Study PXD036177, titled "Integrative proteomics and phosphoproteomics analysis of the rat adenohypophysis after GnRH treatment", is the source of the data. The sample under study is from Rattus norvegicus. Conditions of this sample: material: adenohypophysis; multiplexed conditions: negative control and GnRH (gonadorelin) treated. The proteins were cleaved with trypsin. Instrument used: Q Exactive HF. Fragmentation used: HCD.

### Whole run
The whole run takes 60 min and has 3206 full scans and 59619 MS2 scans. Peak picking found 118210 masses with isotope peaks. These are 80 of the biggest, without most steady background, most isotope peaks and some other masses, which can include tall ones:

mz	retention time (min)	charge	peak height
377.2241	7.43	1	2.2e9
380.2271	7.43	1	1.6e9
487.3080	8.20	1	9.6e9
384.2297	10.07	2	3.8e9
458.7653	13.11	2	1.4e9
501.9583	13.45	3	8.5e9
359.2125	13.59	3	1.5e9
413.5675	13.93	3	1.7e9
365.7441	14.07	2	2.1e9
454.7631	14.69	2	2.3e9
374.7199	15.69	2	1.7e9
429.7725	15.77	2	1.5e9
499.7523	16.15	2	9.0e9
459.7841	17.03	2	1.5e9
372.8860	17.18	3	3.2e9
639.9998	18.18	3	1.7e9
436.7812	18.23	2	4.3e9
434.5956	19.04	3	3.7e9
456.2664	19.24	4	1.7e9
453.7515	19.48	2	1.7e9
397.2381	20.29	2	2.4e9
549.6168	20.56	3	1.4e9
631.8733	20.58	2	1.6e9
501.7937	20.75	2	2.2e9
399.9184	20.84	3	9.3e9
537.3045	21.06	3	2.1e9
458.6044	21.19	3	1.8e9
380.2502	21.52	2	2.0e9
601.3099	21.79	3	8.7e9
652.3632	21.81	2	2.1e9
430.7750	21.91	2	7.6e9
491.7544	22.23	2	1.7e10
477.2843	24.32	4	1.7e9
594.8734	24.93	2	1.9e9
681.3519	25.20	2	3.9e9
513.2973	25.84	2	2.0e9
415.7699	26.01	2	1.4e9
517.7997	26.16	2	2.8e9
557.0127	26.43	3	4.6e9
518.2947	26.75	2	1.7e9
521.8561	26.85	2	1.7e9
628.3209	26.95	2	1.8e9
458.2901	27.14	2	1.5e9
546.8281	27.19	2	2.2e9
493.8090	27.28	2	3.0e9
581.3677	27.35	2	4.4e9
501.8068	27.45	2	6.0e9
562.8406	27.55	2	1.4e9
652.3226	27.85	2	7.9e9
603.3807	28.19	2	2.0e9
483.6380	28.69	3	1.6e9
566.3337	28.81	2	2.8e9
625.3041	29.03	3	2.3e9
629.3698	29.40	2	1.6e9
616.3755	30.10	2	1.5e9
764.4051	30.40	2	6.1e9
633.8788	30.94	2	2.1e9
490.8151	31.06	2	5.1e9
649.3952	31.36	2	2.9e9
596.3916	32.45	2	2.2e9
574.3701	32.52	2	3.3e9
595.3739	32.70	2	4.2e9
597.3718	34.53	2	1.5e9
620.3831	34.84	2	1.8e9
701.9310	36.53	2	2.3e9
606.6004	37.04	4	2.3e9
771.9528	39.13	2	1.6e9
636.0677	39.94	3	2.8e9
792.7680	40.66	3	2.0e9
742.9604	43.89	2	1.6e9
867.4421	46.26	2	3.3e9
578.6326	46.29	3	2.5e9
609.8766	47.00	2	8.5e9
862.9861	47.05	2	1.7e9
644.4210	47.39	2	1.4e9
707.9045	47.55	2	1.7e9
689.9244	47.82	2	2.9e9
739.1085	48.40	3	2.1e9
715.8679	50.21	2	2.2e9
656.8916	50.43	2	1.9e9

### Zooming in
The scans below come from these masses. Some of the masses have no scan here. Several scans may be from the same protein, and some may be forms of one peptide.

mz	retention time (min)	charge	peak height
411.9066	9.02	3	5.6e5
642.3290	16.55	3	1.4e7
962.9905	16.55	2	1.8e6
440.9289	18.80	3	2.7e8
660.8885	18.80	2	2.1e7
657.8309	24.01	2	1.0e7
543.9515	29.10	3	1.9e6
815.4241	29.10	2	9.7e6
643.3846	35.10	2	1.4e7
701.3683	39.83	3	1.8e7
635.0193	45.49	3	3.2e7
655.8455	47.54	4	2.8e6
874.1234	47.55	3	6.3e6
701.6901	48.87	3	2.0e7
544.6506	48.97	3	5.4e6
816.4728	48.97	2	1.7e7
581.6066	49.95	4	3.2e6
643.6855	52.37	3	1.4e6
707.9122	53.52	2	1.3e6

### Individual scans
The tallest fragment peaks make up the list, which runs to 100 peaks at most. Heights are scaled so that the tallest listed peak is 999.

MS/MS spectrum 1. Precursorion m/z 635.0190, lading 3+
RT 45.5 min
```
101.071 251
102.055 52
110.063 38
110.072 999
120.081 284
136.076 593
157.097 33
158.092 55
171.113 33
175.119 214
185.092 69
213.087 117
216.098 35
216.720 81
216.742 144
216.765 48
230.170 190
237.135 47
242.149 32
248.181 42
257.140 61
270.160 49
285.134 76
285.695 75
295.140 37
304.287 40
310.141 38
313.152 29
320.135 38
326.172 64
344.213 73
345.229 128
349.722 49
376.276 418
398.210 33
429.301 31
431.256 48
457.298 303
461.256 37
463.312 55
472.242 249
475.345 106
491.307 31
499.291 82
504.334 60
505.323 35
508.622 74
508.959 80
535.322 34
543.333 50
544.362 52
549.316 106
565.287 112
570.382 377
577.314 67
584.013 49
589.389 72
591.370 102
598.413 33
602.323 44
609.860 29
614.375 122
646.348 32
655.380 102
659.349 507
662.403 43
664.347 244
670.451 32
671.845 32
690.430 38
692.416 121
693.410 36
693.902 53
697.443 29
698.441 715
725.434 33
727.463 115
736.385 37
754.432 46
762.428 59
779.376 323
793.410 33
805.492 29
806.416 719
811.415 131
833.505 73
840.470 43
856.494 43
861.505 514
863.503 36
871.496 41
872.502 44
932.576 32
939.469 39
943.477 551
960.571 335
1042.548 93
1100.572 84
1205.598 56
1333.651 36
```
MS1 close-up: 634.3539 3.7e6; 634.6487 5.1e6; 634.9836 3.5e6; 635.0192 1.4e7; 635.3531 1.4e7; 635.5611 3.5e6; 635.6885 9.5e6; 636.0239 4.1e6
Possible identities:
* [TMT6plex]-NLIQYVHFGQEGIR (confidence 99%)
Peak identities:
110.072: immonium H
806.416: y(7)
698.441: b(4)
136.076: immonium Y
943.477: y(8)
861.505: b(5)
659.349: y(6)
570.382: b(3)
960.571: b(6)
457.298: b(2)
120.081: immonium F
101.071: immonium Q
472.242: y(8)++
175.119: y(1)
230.170: tag ion
345.229: y(3)
549.316: b(7)++
1042.548: y(9)
285.134: int. HF
344.213: b(1)
833.505: a(5)
257.140: int. HF-CO
1205.598: y(10)
158.092: y(1)-NH3
102.055: immonium E
237.135: int. VH
602.323: y(5)
171.113: int. GI
932.576: a(6)
242.149: int. IQ
429.301: a(2)

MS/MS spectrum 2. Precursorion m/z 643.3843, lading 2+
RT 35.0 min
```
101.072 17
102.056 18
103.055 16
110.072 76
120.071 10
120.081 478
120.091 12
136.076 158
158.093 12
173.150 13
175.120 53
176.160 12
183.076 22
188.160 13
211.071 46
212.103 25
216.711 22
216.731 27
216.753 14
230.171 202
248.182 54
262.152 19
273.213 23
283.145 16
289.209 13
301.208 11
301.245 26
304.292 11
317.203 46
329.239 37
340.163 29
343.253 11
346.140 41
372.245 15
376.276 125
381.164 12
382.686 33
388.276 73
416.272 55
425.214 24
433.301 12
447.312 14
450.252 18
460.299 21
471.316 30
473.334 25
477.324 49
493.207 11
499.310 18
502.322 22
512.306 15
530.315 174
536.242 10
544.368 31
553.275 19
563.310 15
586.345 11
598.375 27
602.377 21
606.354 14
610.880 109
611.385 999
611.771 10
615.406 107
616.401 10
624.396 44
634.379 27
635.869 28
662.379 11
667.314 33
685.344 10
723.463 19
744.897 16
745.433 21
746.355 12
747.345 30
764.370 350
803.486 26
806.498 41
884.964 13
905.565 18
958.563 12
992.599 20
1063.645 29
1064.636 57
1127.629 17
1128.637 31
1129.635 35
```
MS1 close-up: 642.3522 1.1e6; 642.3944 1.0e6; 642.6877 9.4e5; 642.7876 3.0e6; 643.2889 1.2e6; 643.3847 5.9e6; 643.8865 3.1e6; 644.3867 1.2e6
Possible identities:
* [TMT6plex]-SVM[Oxidation]VFTK[TMT6plex] (confidence 99%)
Peak identities:
611.385: prec-CH4SO++
120.081: immonium F
230.171: tag ion
376.276: y(1)
388.276: a(2)
416.272: b(2)
477.324: y(2)
317.203: b(1)
624.396: y(3)
806.498: y(5)-CH4SO
634.379: prec-H2O++
598.375: b(4)-CH4SO
460.299: y(2)-NH3
723.463: y(4)
499.310: b(3)-CH4SO
905.565: y(6)-CH4SO
563.310: b(3)
289.209: a(1)
662.379: b(4)

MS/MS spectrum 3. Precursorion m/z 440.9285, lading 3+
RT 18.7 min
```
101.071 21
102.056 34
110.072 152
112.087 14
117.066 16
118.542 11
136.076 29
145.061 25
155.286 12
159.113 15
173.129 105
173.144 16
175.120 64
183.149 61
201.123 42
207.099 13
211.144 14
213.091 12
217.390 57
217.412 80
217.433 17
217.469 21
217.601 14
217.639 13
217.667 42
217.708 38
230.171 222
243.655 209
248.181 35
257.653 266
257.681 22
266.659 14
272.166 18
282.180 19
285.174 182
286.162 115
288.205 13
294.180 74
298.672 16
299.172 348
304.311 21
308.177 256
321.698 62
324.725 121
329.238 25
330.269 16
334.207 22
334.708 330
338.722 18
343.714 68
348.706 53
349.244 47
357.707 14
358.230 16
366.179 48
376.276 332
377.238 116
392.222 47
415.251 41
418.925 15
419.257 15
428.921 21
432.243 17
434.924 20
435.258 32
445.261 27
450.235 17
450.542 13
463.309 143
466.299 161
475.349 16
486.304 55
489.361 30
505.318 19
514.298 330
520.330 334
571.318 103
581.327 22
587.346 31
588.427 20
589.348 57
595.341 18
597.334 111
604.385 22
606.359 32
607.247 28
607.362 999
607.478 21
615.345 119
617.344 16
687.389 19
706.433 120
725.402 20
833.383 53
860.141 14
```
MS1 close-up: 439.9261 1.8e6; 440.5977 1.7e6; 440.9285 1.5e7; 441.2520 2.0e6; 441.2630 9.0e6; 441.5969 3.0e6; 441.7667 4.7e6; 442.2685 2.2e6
Possible identities:
* [TMT6plex]-FHTVSGSK[TMT6plex] (confidence 99%)
Peak identities:
607.362: y(4)
299.172: b(3)-H2O++
520.330: y(3)
376.276: y(1)
514.298: b(2)
257.653: b(2)++
308.177: b(3)++
230.171: tag ion
110.072: immonium H
463.309: y(2)
706.433: y(5)
615.345: b(3)
377.238: b(1)
597.334: b(3)-H2O
173.129: int. TV-CO
589.348: y(4)-H2O
486.304: a(2)
348.706: b(4)-H2O++
392.222: b(5)-H2O++
349.244: a(1)
201.123: int. TV
435.258: prec-H2O+++ isotope
587.346: a(3)
145.061: int. SG
434.924: prec-H2O+++
117.066: int. SG-CO
357.707: b(4)++

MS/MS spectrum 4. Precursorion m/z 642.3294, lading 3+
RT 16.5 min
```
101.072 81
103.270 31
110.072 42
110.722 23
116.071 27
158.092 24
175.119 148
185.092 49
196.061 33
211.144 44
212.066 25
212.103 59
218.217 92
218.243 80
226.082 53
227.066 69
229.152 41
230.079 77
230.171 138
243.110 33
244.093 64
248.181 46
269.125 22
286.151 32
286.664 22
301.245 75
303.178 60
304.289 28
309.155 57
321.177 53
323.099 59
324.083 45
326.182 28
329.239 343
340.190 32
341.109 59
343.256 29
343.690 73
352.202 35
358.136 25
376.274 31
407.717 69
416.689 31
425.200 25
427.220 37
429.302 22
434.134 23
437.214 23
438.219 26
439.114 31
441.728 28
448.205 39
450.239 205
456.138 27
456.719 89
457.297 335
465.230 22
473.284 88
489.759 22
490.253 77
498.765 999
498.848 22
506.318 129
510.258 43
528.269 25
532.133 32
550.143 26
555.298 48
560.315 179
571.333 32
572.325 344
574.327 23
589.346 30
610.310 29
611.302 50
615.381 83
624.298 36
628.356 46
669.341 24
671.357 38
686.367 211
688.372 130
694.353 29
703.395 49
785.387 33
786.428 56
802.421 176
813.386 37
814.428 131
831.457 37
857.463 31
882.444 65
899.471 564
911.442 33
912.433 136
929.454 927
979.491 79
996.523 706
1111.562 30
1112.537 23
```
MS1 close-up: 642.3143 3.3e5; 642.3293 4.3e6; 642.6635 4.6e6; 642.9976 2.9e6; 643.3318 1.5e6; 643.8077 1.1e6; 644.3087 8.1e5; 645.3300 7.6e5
Possible identities:
* [TMT6plex]-VQDNQDPPNQSGIQR (confidence 99%)
Peak identities:
498.765: y(9)++
929.454: b(6)
996.523: y(9)
899.471: y(8)
572.325: b(3)
329.239: b(1)
457.297: b(2)
686.367: b(4)
450.239: y(8)++
560.315: y(5)
802.421: y(7)
175.119: y(1)
230.171: tag ion
912.433: b(6)-NH3
814.428: b(5)
688.372: y(6)
473.284: y(4)
101.072: immonium Q
979.491: y(9)-NH3
230.079: int. DN
490.253: y(9)-NH3++
301.245: a(1)
882.444: y(8)-NH3
244.093: int. QD
303.178: y(2)
212.103: int. PN
309.155: int. PPN
786.428: a(5)
611.302: y(11)-H2O++
555.298: b(3)-NH3
785.387: y(7)-NH3
243.110: int. NQ
911.442: b(6)-H2O
286.151: y(2)-NH3
441.728: y(8)-NH3++
358.136: int. QDN
158.092: y(1)-NH3
669.341: b(4)-NH3
437.214: int. PPNQ
489.759: y(9)-H2O++
429.302: a(2)

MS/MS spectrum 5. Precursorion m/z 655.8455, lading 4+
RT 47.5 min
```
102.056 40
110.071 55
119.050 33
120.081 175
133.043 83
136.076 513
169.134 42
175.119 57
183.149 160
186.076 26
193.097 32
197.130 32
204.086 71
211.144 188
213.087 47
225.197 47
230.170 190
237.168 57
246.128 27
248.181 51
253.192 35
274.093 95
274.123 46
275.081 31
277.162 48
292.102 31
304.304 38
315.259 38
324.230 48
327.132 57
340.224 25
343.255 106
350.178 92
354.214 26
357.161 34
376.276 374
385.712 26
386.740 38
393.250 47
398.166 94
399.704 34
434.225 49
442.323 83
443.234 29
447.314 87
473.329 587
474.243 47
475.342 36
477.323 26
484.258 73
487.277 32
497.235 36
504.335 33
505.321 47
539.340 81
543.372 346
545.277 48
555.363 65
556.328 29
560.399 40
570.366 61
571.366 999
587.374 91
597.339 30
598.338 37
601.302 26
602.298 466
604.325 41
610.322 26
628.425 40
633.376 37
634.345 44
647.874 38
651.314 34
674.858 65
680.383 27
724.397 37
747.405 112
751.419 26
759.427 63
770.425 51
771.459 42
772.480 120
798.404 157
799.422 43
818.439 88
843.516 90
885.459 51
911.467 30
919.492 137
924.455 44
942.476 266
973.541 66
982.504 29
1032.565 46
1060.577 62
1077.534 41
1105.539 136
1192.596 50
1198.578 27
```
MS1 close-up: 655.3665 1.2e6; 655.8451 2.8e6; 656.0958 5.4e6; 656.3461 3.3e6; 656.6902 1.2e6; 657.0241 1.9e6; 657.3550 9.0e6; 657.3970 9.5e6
Possible identities:
* [TMT6plex]-EDAGPVSGYPIIC[Carbamidomethyl]ITAC[Carbamidomethyl]NPK[TMT6plex] (confidence 99%)
Peak identities:
473.329: y(2)
136.076: immonium Y
602.298: b(4)
376.276: y(1)
942.476: b(8)
230.170: tag ion
919.492: y(6)
1105.539: b(9)
747.405: y(4)
587.374: y(3)
818.439: y(5)
133.043: immonium C(cam)
484.258: int. PIIC[Carbamidomethyl]
237.168: y(2)++
885.459: b(7)
1192.596: y(8)
324.230: int. PII
545.277: b(3)
474.243: b(2)
1032.565: y(7)
924.455: b(8)-H2O
102.056: immonium E
601.302: int. PVSGYP

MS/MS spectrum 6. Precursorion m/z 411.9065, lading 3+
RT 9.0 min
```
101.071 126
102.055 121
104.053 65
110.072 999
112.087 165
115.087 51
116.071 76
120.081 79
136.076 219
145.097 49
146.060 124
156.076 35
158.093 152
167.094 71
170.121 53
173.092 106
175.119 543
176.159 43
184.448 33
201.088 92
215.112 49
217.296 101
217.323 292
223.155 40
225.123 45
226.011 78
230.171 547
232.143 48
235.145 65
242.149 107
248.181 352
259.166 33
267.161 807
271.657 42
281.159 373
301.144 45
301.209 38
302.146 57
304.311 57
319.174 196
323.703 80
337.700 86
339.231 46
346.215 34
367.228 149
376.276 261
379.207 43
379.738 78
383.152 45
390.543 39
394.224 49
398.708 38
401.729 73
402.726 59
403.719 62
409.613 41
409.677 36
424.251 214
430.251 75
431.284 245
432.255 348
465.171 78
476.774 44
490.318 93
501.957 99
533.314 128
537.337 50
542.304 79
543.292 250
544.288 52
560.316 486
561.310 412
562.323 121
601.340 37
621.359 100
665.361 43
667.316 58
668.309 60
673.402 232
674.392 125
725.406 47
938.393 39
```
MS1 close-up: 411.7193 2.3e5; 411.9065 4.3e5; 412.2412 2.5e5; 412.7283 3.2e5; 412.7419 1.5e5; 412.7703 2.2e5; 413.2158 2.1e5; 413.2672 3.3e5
Possible identities:
* [TMT6plex]-HGHLQISGR (confidence 99%)
Peak identities:
110.072: immonium H
230.171: tag ion
175.119: y(1)
560.316: y(5)
561.310: b(3)
281.159: b(3)++
432.255: y(4)
543.292: b(3)-H2O
673.402: y(6)
424.251: b(2)
319.174: y(3)
112.087: immonium R-NH3
158.093: y(1)-NH3
367.228: b(1)
533.314: a(3)
101.071: immonium Q
674.392: b(4)
242.149: int. LQ
337.700: b(4)++
542.304: y(5)-H2O
401.729: b(5)++
302.146: y(3)-NH3
215.112: y(2)-NH3
232.143: y(2)
339.231: a(1)
379.207: int. HLQ
271.657: y(5)-H2O++

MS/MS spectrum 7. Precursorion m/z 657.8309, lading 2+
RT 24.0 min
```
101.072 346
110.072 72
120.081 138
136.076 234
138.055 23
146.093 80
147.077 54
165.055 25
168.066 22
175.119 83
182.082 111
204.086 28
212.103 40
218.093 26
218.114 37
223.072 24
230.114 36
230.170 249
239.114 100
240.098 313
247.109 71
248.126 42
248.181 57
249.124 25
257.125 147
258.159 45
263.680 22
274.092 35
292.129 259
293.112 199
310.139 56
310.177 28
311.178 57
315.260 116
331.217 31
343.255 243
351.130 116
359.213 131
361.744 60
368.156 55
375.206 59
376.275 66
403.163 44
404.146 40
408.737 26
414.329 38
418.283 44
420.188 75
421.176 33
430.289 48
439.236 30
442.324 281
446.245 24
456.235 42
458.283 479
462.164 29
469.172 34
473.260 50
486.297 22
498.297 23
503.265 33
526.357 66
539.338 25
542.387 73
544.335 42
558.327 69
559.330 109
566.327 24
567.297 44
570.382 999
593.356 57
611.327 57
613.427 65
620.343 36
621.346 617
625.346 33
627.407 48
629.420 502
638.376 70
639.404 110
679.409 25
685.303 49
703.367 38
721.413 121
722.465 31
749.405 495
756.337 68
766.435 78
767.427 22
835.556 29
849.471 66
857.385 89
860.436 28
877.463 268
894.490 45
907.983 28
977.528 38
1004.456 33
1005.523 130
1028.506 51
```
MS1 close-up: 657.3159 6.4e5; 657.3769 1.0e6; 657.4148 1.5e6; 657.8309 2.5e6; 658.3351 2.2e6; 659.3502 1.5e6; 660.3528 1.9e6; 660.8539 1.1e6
Possible identities:
* [TMT6plex]-EVYQQQQY (confidence 99%)
Peak identities:
621.346: b(3)
749.405: b(4)
458.283: b(2)
101.072: immonium Q
877.463: b(5)
292.129: y(2)-H2O
230.170: tag ion
136.076: immonium Y
293.112: y(2)-NH3
359.213: b(1)
1005.523: b(6)
721.413: a(4)
182.082: y(1)
857.385: y(6)
420.188: y(3)-H2O
849.471: a(5)
593.356: a(3)
310.139: y(2)
430.289: a(2)
977.528: a(6)
421.176: y(3)-NH3
331.217: a(1)
860.436: b(5)-NH3

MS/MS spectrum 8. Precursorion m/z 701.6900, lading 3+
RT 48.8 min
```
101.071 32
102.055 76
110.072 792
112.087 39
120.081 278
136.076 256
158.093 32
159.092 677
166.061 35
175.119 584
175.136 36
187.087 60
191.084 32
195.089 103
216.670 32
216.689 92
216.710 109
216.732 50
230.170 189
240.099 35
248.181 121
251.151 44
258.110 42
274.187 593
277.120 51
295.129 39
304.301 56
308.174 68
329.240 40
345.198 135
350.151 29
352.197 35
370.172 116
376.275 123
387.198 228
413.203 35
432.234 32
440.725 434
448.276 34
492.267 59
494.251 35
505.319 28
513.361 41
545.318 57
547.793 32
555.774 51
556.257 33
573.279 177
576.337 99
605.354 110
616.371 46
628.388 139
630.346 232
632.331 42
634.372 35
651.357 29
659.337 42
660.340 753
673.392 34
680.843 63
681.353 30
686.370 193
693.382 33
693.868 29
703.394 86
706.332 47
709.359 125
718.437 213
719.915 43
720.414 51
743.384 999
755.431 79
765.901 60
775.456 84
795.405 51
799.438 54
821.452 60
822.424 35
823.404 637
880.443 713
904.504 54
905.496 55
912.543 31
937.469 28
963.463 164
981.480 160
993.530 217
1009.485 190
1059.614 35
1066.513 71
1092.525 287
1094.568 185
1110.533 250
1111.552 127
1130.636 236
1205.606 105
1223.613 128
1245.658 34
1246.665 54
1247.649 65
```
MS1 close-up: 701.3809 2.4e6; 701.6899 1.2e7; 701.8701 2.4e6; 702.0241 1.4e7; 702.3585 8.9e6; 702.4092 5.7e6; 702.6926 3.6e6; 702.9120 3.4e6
Possible identities:
* [TMT6plex]-DSLDYWTIHGLWPDR (confidence 99%)
Peak identities:
743.384: y(6)
110.072: immonium H
660.340: b(4)
880.443: y(7)
159.092: immonium W
823.404: b(5)
175.119: y(1)
440.725: y(7)++
1092.525: b(7)-H2O
136.076: immonium Y
1110.533: b(7)
387.198: y(3)
993.530: y(8)
686.370: y(5)
1009.485: b(6)
230.170: tag ion
1094.568: y(9)
573.279: y(4)
345.198: b(1)
1223.613: b(8)
709.359: b(10)++
370.172: y(3)-NH3
1205.606: b(8)-H2O
195.089: int. HG
308.174: int. IHG
680.843: b(9)++
765.901: b(11)++
545.318: b(3)
795.405: a(5)
251.151: int. IH
112.087: immonium R-NH3
494.251: int. HGLW
352.197: int. TIH
556.257: y(4)-NH3
158.093: y(1)-NH3
432.234: b(2)
547.793: y(9)++
350.151: int. YW

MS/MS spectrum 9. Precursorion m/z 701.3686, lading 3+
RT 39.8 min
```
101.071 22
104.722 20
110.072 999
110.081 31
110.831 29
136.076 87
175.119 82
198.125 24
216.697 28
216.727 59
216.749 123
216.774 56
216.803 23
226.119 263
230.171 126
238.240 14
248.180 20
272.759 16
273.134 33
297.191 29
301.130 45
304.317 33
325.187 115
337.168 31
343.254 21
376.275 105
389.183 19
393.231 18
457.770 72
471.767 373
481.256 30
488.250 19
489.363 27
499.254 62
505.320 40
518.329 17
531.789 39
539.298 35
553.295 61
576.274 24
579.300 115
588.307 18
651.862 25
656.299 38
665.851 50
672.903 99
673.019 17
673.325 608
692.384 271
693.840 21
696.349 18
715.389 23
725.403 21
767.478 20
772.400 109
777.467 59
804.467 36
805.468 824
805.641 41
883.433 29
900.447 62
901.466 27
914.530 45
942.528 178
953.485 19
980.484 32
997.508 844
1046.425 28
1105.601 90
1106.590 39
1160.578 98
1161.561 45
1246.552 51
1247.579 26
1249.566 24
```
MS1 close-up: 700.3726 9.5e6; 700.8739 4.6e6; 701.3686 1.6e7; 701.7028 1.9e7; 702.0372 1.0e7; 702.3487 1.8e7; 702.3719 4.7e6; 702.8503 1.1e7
Possible identities:
* [TMT6plex]-YGELLHYPQVPGGTGER (confidence 99%)
Peak identities:
110.072: immonium H
997.508: y(10)
805.468: b(5)
673.325: y(7)
471.767: b(6)++
692.384: b(4)
226.119: int. PQ
942.528: b(6)
230.171: tag ion
579.300: b(3)
325.187: int. PQV
772.400: y(8)
1160.578: y(11)
1105.601: b(7)
136.076: immonium Y
175.119: y(1)
499.254: y(10)++
900.447: y(9)
553.295: b(7)++
665.851: b(9)++
914.530: a(6)
301.130: int. HY
656.299: y(7)-NH3
273.134: int. HY-CO
980.484: y(10)-NH3
337.168: y(7)++
883.433: y(9)-NH3
576.274: y(6)
198.125: int. PQ-CO
715.389: b(10)++
101.071: immonium Q
389.183: int. YPQ
488.250: int. YPQV
393.231: b(1)

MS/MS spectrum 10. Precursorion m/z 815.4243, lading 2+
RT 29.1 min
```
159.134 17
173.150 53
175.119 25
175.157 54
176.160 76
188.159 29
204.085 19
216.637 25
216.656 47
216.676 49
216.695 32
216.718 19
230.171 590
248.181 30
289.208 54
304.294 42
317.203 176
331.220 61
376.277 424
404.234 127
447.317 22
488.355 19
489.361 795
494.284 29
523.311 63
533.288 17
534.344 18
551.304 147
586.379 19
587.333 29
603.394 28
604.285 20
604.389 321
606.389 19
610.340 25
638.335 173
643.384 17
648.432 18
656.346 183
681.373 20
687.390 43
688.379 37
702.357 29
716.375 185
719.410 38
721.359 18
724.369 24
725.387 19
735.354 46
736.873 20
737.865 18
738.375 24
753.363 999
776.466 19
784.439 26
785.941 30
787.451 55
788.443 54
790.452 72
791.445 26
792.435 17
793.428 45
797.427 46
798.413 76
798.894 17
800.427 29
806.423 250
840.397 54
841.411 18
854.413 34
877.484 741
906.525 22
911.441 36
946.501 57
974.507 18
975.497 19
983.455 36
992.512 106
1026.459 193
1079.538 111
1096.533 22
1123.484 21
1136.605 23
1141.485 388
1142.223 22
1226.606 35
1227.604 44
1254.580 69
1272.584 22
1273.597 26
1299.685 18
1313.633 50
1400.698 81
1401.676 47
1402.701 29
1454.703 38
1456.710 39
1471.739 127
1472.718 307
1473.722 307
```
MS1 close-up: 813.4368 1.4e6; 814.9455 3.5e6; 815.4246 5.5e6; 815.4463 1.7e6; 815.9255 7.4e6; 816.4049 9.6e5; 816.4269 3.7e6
Possible identities:
* [TMT6plex]-SSFSN[Deamidated]SADDIK[TMT6plex] (confidence 99%)
Peak identities:
753.363: b(5)
489.361: y(2)
877.484: y(6)
230.171: tag ion
376.277: y(1)
1141.485: b(9)
604.389: y(3)
806.423: prec-H2O++
1026.459: b(8)
317.203: b(1)
638.335: b(4)
551.304: b(3)
404.234: b(2)
1079.538: y(8)
992.512: y(7)
790.452: y(5)
1254.580: b(10)
523.311: a(3)
289.208: a(1)
840.397: b(6)
1313.633: y(10)
735.354: b(5)-H2O
1227.604: y(9) isotope
719.410: y(4)
911.441: b(7)
1226.606: y(9)
610.340: a(4)
1123.484: b(9)-H2O
586.379: y(3)-H2O
974.507: y(7)-H2O
533.288: b(3)-H2O

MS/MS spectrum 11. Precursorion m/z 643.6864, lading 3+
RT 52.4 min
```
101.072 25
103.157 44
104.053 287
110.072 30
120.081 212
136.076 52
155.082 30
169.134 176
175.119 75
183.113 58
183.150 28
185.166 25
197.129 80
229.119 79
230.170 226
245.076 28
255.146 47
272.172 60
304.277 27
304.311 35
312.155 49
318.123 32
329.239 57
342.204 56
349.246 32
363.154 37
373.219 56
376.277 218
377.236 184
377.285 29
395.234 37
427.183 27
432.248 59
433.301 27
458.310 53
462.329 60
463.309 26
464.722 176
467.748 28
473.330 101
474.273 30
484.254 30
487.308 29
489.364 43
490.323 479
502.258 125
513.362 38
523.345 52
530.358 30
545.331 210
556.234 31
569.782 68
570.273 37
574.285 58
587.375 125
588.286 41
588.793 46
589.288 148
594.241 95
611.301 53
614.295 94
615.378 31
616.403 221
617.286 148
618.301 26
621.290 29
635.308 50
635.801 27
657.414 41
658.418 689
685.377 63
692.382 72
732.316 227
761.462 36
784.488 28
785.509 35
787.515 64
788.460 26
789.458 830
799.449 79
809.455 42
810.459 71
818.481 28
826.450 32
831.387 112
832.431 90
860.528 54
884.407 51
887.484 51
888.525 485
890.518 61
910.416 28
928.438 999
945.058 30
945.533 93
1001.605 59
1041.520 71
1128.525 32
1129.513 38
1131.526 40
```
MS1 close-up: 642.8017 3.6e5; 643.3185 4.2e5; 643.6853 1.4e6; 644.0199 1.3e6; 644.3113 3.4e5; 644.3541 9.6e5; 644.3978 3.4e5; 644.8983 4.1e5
Possible identities:
* [TMT6plex]-MALIMVIPVDDETPR (confidence 99%)
Peak identities:
928.438: y(8)
789.458: b(5)
658.418: b(4)
888.525: b(6)
104.053: immonium M
732.316: y(6)
230.170: tag ion
545.331: b(3)
464.722: y(8)++
169.134: int. PV-CO
617.286: y(5)
502.258: y(4)
831.387: y(7)
197.129: int. PV
175.119: y(1)
1041.520: y(9)
272.172: y(2)
1001.605: b(7)
432.248: b(2)
373.219: y(3)
860.528: a(6)
312.155: int. PVD
255.146: y(2)-NH3
761.462: a(5)
484.254: y(4)-H2O
245.076: int. DE
427.183: int. PVDD

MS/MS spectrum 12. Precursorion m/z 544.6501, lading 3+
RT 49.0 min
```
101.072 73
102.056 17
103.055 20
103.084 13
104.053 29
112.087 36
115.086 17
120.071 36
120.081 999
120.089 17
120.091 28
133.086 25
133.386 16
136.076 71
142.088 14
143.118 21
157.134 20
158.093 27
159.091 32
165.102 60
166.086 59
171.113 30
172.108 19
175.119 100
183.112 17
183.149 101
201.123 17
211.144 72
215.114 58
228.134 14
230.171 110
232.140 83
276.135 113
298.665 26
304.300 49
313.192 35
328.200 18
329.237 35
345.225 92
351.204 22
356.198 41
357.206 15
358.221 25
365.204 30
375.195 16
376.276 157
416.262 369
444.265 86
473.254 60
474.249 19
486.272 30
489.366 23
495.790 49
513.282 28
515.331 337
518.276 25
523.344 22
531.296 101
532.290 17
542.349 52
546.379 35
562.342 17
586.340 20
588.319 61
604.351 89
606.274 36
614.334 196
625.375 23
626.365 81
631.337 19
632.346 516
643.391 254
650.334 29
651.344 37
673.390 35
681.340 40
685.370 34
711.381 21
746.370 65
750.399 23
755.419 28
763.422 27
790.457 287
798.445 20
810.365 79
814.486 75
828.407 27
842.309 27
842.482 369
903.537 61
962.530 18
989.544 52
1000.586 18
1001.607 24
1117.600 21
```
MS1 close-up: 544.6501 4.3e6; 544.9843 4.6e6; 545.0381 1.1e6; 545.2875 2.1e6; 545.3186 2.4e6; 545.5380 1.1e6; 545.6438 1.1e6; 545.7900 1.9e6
Possible identities:
* [TMT6plex]-VDSTPLFQVALGR (confidence 99%)
Peak identities:
120.081: immonium F
632.346: b(4)
416.262: y(4)
842.482: b(6)
515.331: y(5)
790.457: y(7)
643.391: y(6)
614.334: b(4)-H2O
276.135: int. FQ
230.171: tag ion
531.296: b(3)
183.149: int. PL-CO
175.119: y(1)
345.225: y(3)
604.351: a(4)
444.265: b(2)
232.140: y(2)
626.365: y(6)-NH3
814.486: a(6)
101.072: immonium Q
211.144: int. PL
903.537: y(8)
215.114: y(2)-NH3
989.544: b(7)
112.087: immonium R-NH3
329.237: b(1)
171.113: int. VA
486.272: int. PLFQ
513.282: b(3)-H2O
158.093: y(1)-NH3
711.381: b(5)-H2O
1117.600: b(8)
143.118: int. VA-CO
1000.586: y(9)
328.200: y(3)-NH3
228.134: int. QV

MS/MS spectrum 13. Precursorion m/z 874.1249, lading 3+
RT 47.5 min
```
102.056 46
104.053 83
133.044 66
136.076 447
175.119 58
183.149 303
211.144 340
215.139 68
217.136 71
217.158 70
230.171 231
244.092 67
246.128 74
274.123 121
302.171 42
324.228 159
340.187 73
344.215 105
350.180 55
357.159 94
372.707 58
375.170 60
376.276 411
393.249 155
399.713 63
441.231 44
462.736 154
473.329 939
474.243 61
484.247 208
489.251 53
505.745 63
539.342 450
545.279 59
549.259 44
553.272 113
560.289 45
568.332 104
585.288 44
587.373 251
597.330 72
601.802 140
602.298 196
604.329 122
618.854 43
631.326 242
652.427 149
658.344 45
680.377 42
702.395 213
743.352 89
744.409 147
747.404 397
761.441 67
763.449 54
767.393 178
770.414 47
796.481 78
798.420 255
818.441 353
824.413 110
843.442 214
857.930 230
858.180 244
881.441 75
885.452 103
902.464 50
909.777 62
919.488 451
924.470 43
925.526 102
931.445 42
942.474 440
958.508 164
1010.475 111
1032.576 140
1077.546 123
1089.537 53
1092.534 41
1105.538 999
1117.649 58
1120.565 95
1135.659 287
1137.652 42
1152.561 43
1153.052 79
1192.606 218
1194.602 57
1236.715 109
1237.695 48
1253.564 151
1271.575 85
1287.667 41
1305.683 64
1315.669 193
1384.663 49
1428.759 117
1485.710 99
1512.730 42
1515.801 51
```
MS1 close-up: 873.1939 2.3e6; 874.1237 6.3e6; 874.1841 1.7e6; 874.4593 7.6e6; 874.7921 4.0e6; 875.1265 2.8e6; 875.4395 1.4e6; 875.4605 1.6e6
Same neutral mass as scan 5, in a different charge state and at about the same time. The peaks in common include scan 5's y(1), y(2), y(3), y(4), y(5), y(6), y(7) and y(8).
Possible identities:
* [TMT6plex]-EDAGPVSGYPIIC[Carbamidomethyl]ITAC[Carbamidomethyl]NPK[TMT6plex] (confidence 99%)
Peak identities:
1105.538: b(9)
473.329: y(2)
919.488: y(6)
136.076: immonium Y
942.474: b(8)
376.276: y(1)
747.404: y(4)
818.441: y(5)
211.144: int. PI
183.149: int. PI-CO
798.420: b(6)
587.373: y(3)
230.171: tag ion
1192.606: y(8)
602.298: b(4)
1315.669: b(11)
324.228: int. PII
1032.576: y(7)
1077.546: a(9)
274.123: int. IC[Carbamidomethyl]
1428.759: b(12)
885.452: b(7)
357.159: int. C[Carbamidomethyl]IT-H2O
246.128: int. IC[Carbamidomethyl]-CO
215.139: int. IT
244.092: int. DAG
133.044: immonium C(cam)
1305.683: y(9)
474.243: b(2)
375.170: int. C[Carbamidomethyl]IT
545.279: b(3)
902.464: y(6)-NH3
102.056: immonium E
924.470: b(8)-H2O
1287.667: y(9)-H2O

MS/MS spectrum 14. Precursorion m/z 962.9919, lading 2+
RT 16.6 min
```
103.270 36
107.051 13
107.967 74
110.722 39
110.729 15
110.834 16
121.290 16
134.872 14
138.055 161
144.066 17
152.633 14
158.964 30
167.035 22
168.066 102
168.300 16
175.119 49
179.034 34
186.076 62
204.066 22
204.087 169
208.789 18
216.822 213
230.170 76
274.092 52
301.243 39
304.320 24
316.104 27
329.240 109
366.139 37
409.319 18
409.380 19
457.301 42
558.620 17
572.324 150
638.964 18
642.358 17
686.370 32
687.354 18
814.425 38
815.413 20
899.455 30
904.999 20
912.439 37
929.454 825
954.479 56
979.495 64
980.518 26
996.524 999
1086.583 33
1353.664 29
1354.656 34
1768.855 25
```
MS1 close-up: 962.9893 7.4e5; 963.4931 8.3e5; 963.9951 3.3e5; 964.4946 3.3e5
Same neutral mass as scan 4, in a different charge state and at about the same time. Shared peaks include that scan's b(1), b(2), b(3), b(4), b(5), b(6), y(1) and y(9).
Possible identities:
* [TMT6plex]-VQDNQDPPNQSGIQR (confidence 99%)
Peak identities:
996.524: y(9)
929.454: b(6)
572.324: b(3)
329.240: b(1)
230.170: tag ion
979.495: y(9)-NH3
954.479: prec-NH3++
175.119: y(1)
457.301: b(2)
301.243: a(1)
814.425: b(5)
912.439: b(6)-NH3
1354.656: y(12) isotope
686.370: b(4)
1353.664: y(12)

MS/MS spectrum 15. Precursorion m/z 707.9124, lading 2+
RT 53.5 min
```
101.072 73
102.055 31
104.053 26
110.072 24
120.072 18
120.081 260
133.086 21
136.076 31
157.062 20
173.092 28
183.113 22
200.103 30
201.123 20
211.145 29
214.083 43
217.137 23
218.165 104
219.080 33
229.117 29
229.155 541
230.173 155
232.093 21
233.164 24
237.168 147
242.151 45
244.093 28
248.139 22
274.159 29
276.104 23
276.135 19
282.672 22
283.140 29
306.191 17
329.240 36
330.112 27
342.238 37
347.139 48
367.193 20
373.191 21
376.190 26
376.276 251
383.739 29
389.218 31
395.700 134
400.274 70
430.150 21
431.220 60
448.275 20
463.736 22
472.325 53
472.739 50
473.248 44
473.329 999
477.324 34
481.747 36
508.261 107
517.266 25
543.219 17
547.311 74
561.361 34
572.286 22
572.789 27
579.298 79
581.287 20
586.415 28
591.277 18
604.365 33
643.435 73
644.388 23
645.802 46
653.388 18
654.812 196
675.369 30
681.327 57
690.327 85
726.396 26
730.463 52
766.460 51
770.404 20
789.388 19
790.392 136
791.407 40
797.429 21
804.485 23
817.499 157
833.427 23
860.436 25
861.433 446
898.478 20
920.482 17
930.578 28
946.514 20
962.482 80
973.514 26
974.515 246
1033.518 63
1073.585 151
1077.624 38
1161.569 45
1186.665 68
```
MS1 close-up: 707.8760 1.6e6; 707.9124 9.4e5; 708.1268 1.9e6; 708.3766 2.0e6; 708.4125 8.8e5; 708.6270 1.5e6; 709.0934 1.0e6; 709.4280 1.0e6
Possible identities:
* [TMT6plex]-YDAPGGAIVLPL (confidence 99%)
Peak identities:
229.155: y(2)
861.433: b(7)
974.515: b(8)
1073.585: b(9)
790.392: b(6)
508.261: b(2)
579.298: b(3)
1186.665: b(10)
242.151: int. GAI
342.238: y(3)
136.076: immonium Y
211.145: y(2)-H2O
283.140: int. APGG
946.514: a(8)

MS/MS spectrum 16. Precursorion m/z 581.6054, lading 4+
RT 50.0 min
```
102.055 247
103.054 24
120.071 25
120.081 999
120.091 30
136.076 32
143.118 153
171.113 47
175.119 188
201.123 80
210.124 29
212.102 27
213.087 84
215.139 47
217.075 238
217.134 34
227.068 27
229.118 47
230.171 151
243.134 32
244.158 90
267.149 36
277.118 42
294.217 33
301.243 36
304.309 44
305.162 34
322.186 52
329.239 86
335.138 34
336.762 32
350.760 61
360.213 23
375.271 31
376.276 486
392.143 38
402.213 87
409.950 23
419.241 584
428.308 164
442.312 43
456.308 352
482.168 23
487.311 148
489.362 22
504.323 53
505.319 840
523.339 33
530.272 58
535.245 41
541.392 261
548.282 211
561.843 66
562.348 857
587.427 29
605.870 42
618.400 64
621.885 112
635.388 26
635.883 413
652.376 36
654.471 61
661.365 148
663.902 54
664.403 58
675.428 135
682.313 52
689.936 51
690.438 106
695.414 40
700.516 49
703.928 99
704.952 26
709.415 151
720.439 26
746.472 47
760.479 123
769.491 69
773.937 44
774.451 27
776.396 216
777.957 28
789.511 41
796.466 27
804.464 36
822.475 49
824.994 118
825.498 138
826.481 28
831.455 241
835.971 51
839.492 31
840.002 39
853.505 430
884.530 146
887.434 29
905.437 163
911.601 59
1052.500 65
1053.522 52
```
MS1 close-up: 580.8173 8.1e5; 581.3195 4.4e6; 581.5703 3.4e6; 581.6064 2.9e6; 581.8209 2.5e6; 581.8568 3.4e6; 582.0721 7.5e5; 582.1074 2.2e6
Possible identities:
* [TMT6plex]-VVILDDLGRPVLEGIEK[TMT6plex] (confidence 99%)
Peak identities:
505.319: y(2)
376.276: y(1)
853.505: b(14)++
541.392: b(3)
102.055: immonium E
428.308: b(2)
230.171: tag ion
487.311: y(2)-H2O
884.530: b(6)
825.498: b(13)++ isotope
675.428: y(4)
760.479: b(12)++
824.994: b(13)++
703.928: b(11)++
244.158: y(2)-H2O++
329.239: b(1)
769.491: b(5)
618.400: y(3)
654.471: b(4)
664.403: y(10)++ isotope
663.902: y(10)++
605.870: b(9)++
695.414: b(11)-NH3++
804.464: y(5)
301.243: a(1)
777.957: y(12)++
635.388: y(9)++
720.439: y(11)++
Probable co-eluting peptide: [TMT6plex]-K[TMT6plex]IPNPDFFEDLEPFR [z=4] - y(1) 175.119, y(2) 322.186, y(3) 419.241, y(4) 548.282, y(5) 661.365, b(2) 700.516, y(6) 776.396, y(7) 905.437, b(4) 911.601, y(8) 1052.500

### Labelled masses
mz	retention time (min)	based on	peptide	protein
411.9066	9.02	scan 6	[TMT6plex]-HGHLQISGR	Frem2
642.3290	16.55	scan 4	[TMT6plex]-VQDNQDPPNQSGIQR	Frem2
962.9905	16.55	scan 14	[TMT6plex]-VQDNQDPPNQSGIQR	Frem2
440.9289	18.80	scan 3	[TMT6plex]-FHTVSGSK[TMT6plex]	pRM10
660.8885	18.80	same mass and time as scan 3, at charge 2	[TMT6plex]-FHTVSGSK[TMT6plex]	pRM10
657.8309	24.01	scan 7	[TMT6plex]-EVYQQQQY	pRM10
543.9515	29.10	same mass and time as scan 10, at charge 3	[TMT6plex]-SSFSN[Deamidated]SADDIK[TMT6plex]	Cbx5
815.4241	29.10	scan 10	[TMT6plex]-SSFSN[Deamidated]SADDIK[TMT6plex]	Cbx5
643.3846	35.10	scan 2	[TMT6plex]-SVM[Oxidation]VFTK[TMT6plex]	Frem2
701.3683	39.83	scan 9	[TMT6plex]-YGELLHYPQVPGGTGER	Frem2
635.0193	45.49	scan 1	[TMT6plex]-NLIQYVHFGQEGIR	Frem2
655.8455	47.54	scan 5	[TMT6plex]-EDAGPVSGYPIIC[Carbamidomethyl]ITAC[Carbamidomethyl]NPK[TMT6plex]	Frem2
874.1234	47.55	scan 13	[TMT6plex]-EDAGPVSGYPIIC[Carbamidomethyl]ITAC[Carbamidomethyl]NPK[TMT6plex]	Frem2
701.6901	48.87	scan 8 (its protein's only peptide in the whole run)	[TMT6plex]-DSLDYWTIHGLWPDR	Rnaset2 (rests on one peptide)
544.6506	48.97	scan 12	[TMT6plex]-VDSTPLFQVALGR	Frem2
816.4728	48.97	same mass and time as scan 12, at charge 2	[TMT6plex]-VDSTPLFQVALGR	Frem2
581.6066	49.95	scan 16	[TMT6plex]-VVILDDLGRPVLEGIEK[TMT6plex]	Frem2
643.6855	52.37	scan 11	[TMT6plex]-MALIMVIPVDDETPR	Frem2
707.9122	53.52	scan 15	[TMT6plex]-YDAPGGAIVLPL	Frem2

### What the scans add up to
- Scans 1, 2, 4, 5, 6, 9, 11, 12, 13, 14, 15 and 16: 10 peptides of FRAS1 related extracellular matrix 2 (Frem2, D3ZG74). These scans cover residues 214-225, 287-303, 727-741, 927-935, 1344-1358, 1431-1444, 1641-1647, 2134-2150, 2444-2463 and 3048-3060 of its 3224 residues.
- Scans 3 and 7: 2 peptides of Heterogeneous nuclear ribonucleoprotein A/B (pRM10, Q9Z0U8). These scans cover residues 234-241 and 251-258 of its 298 residues.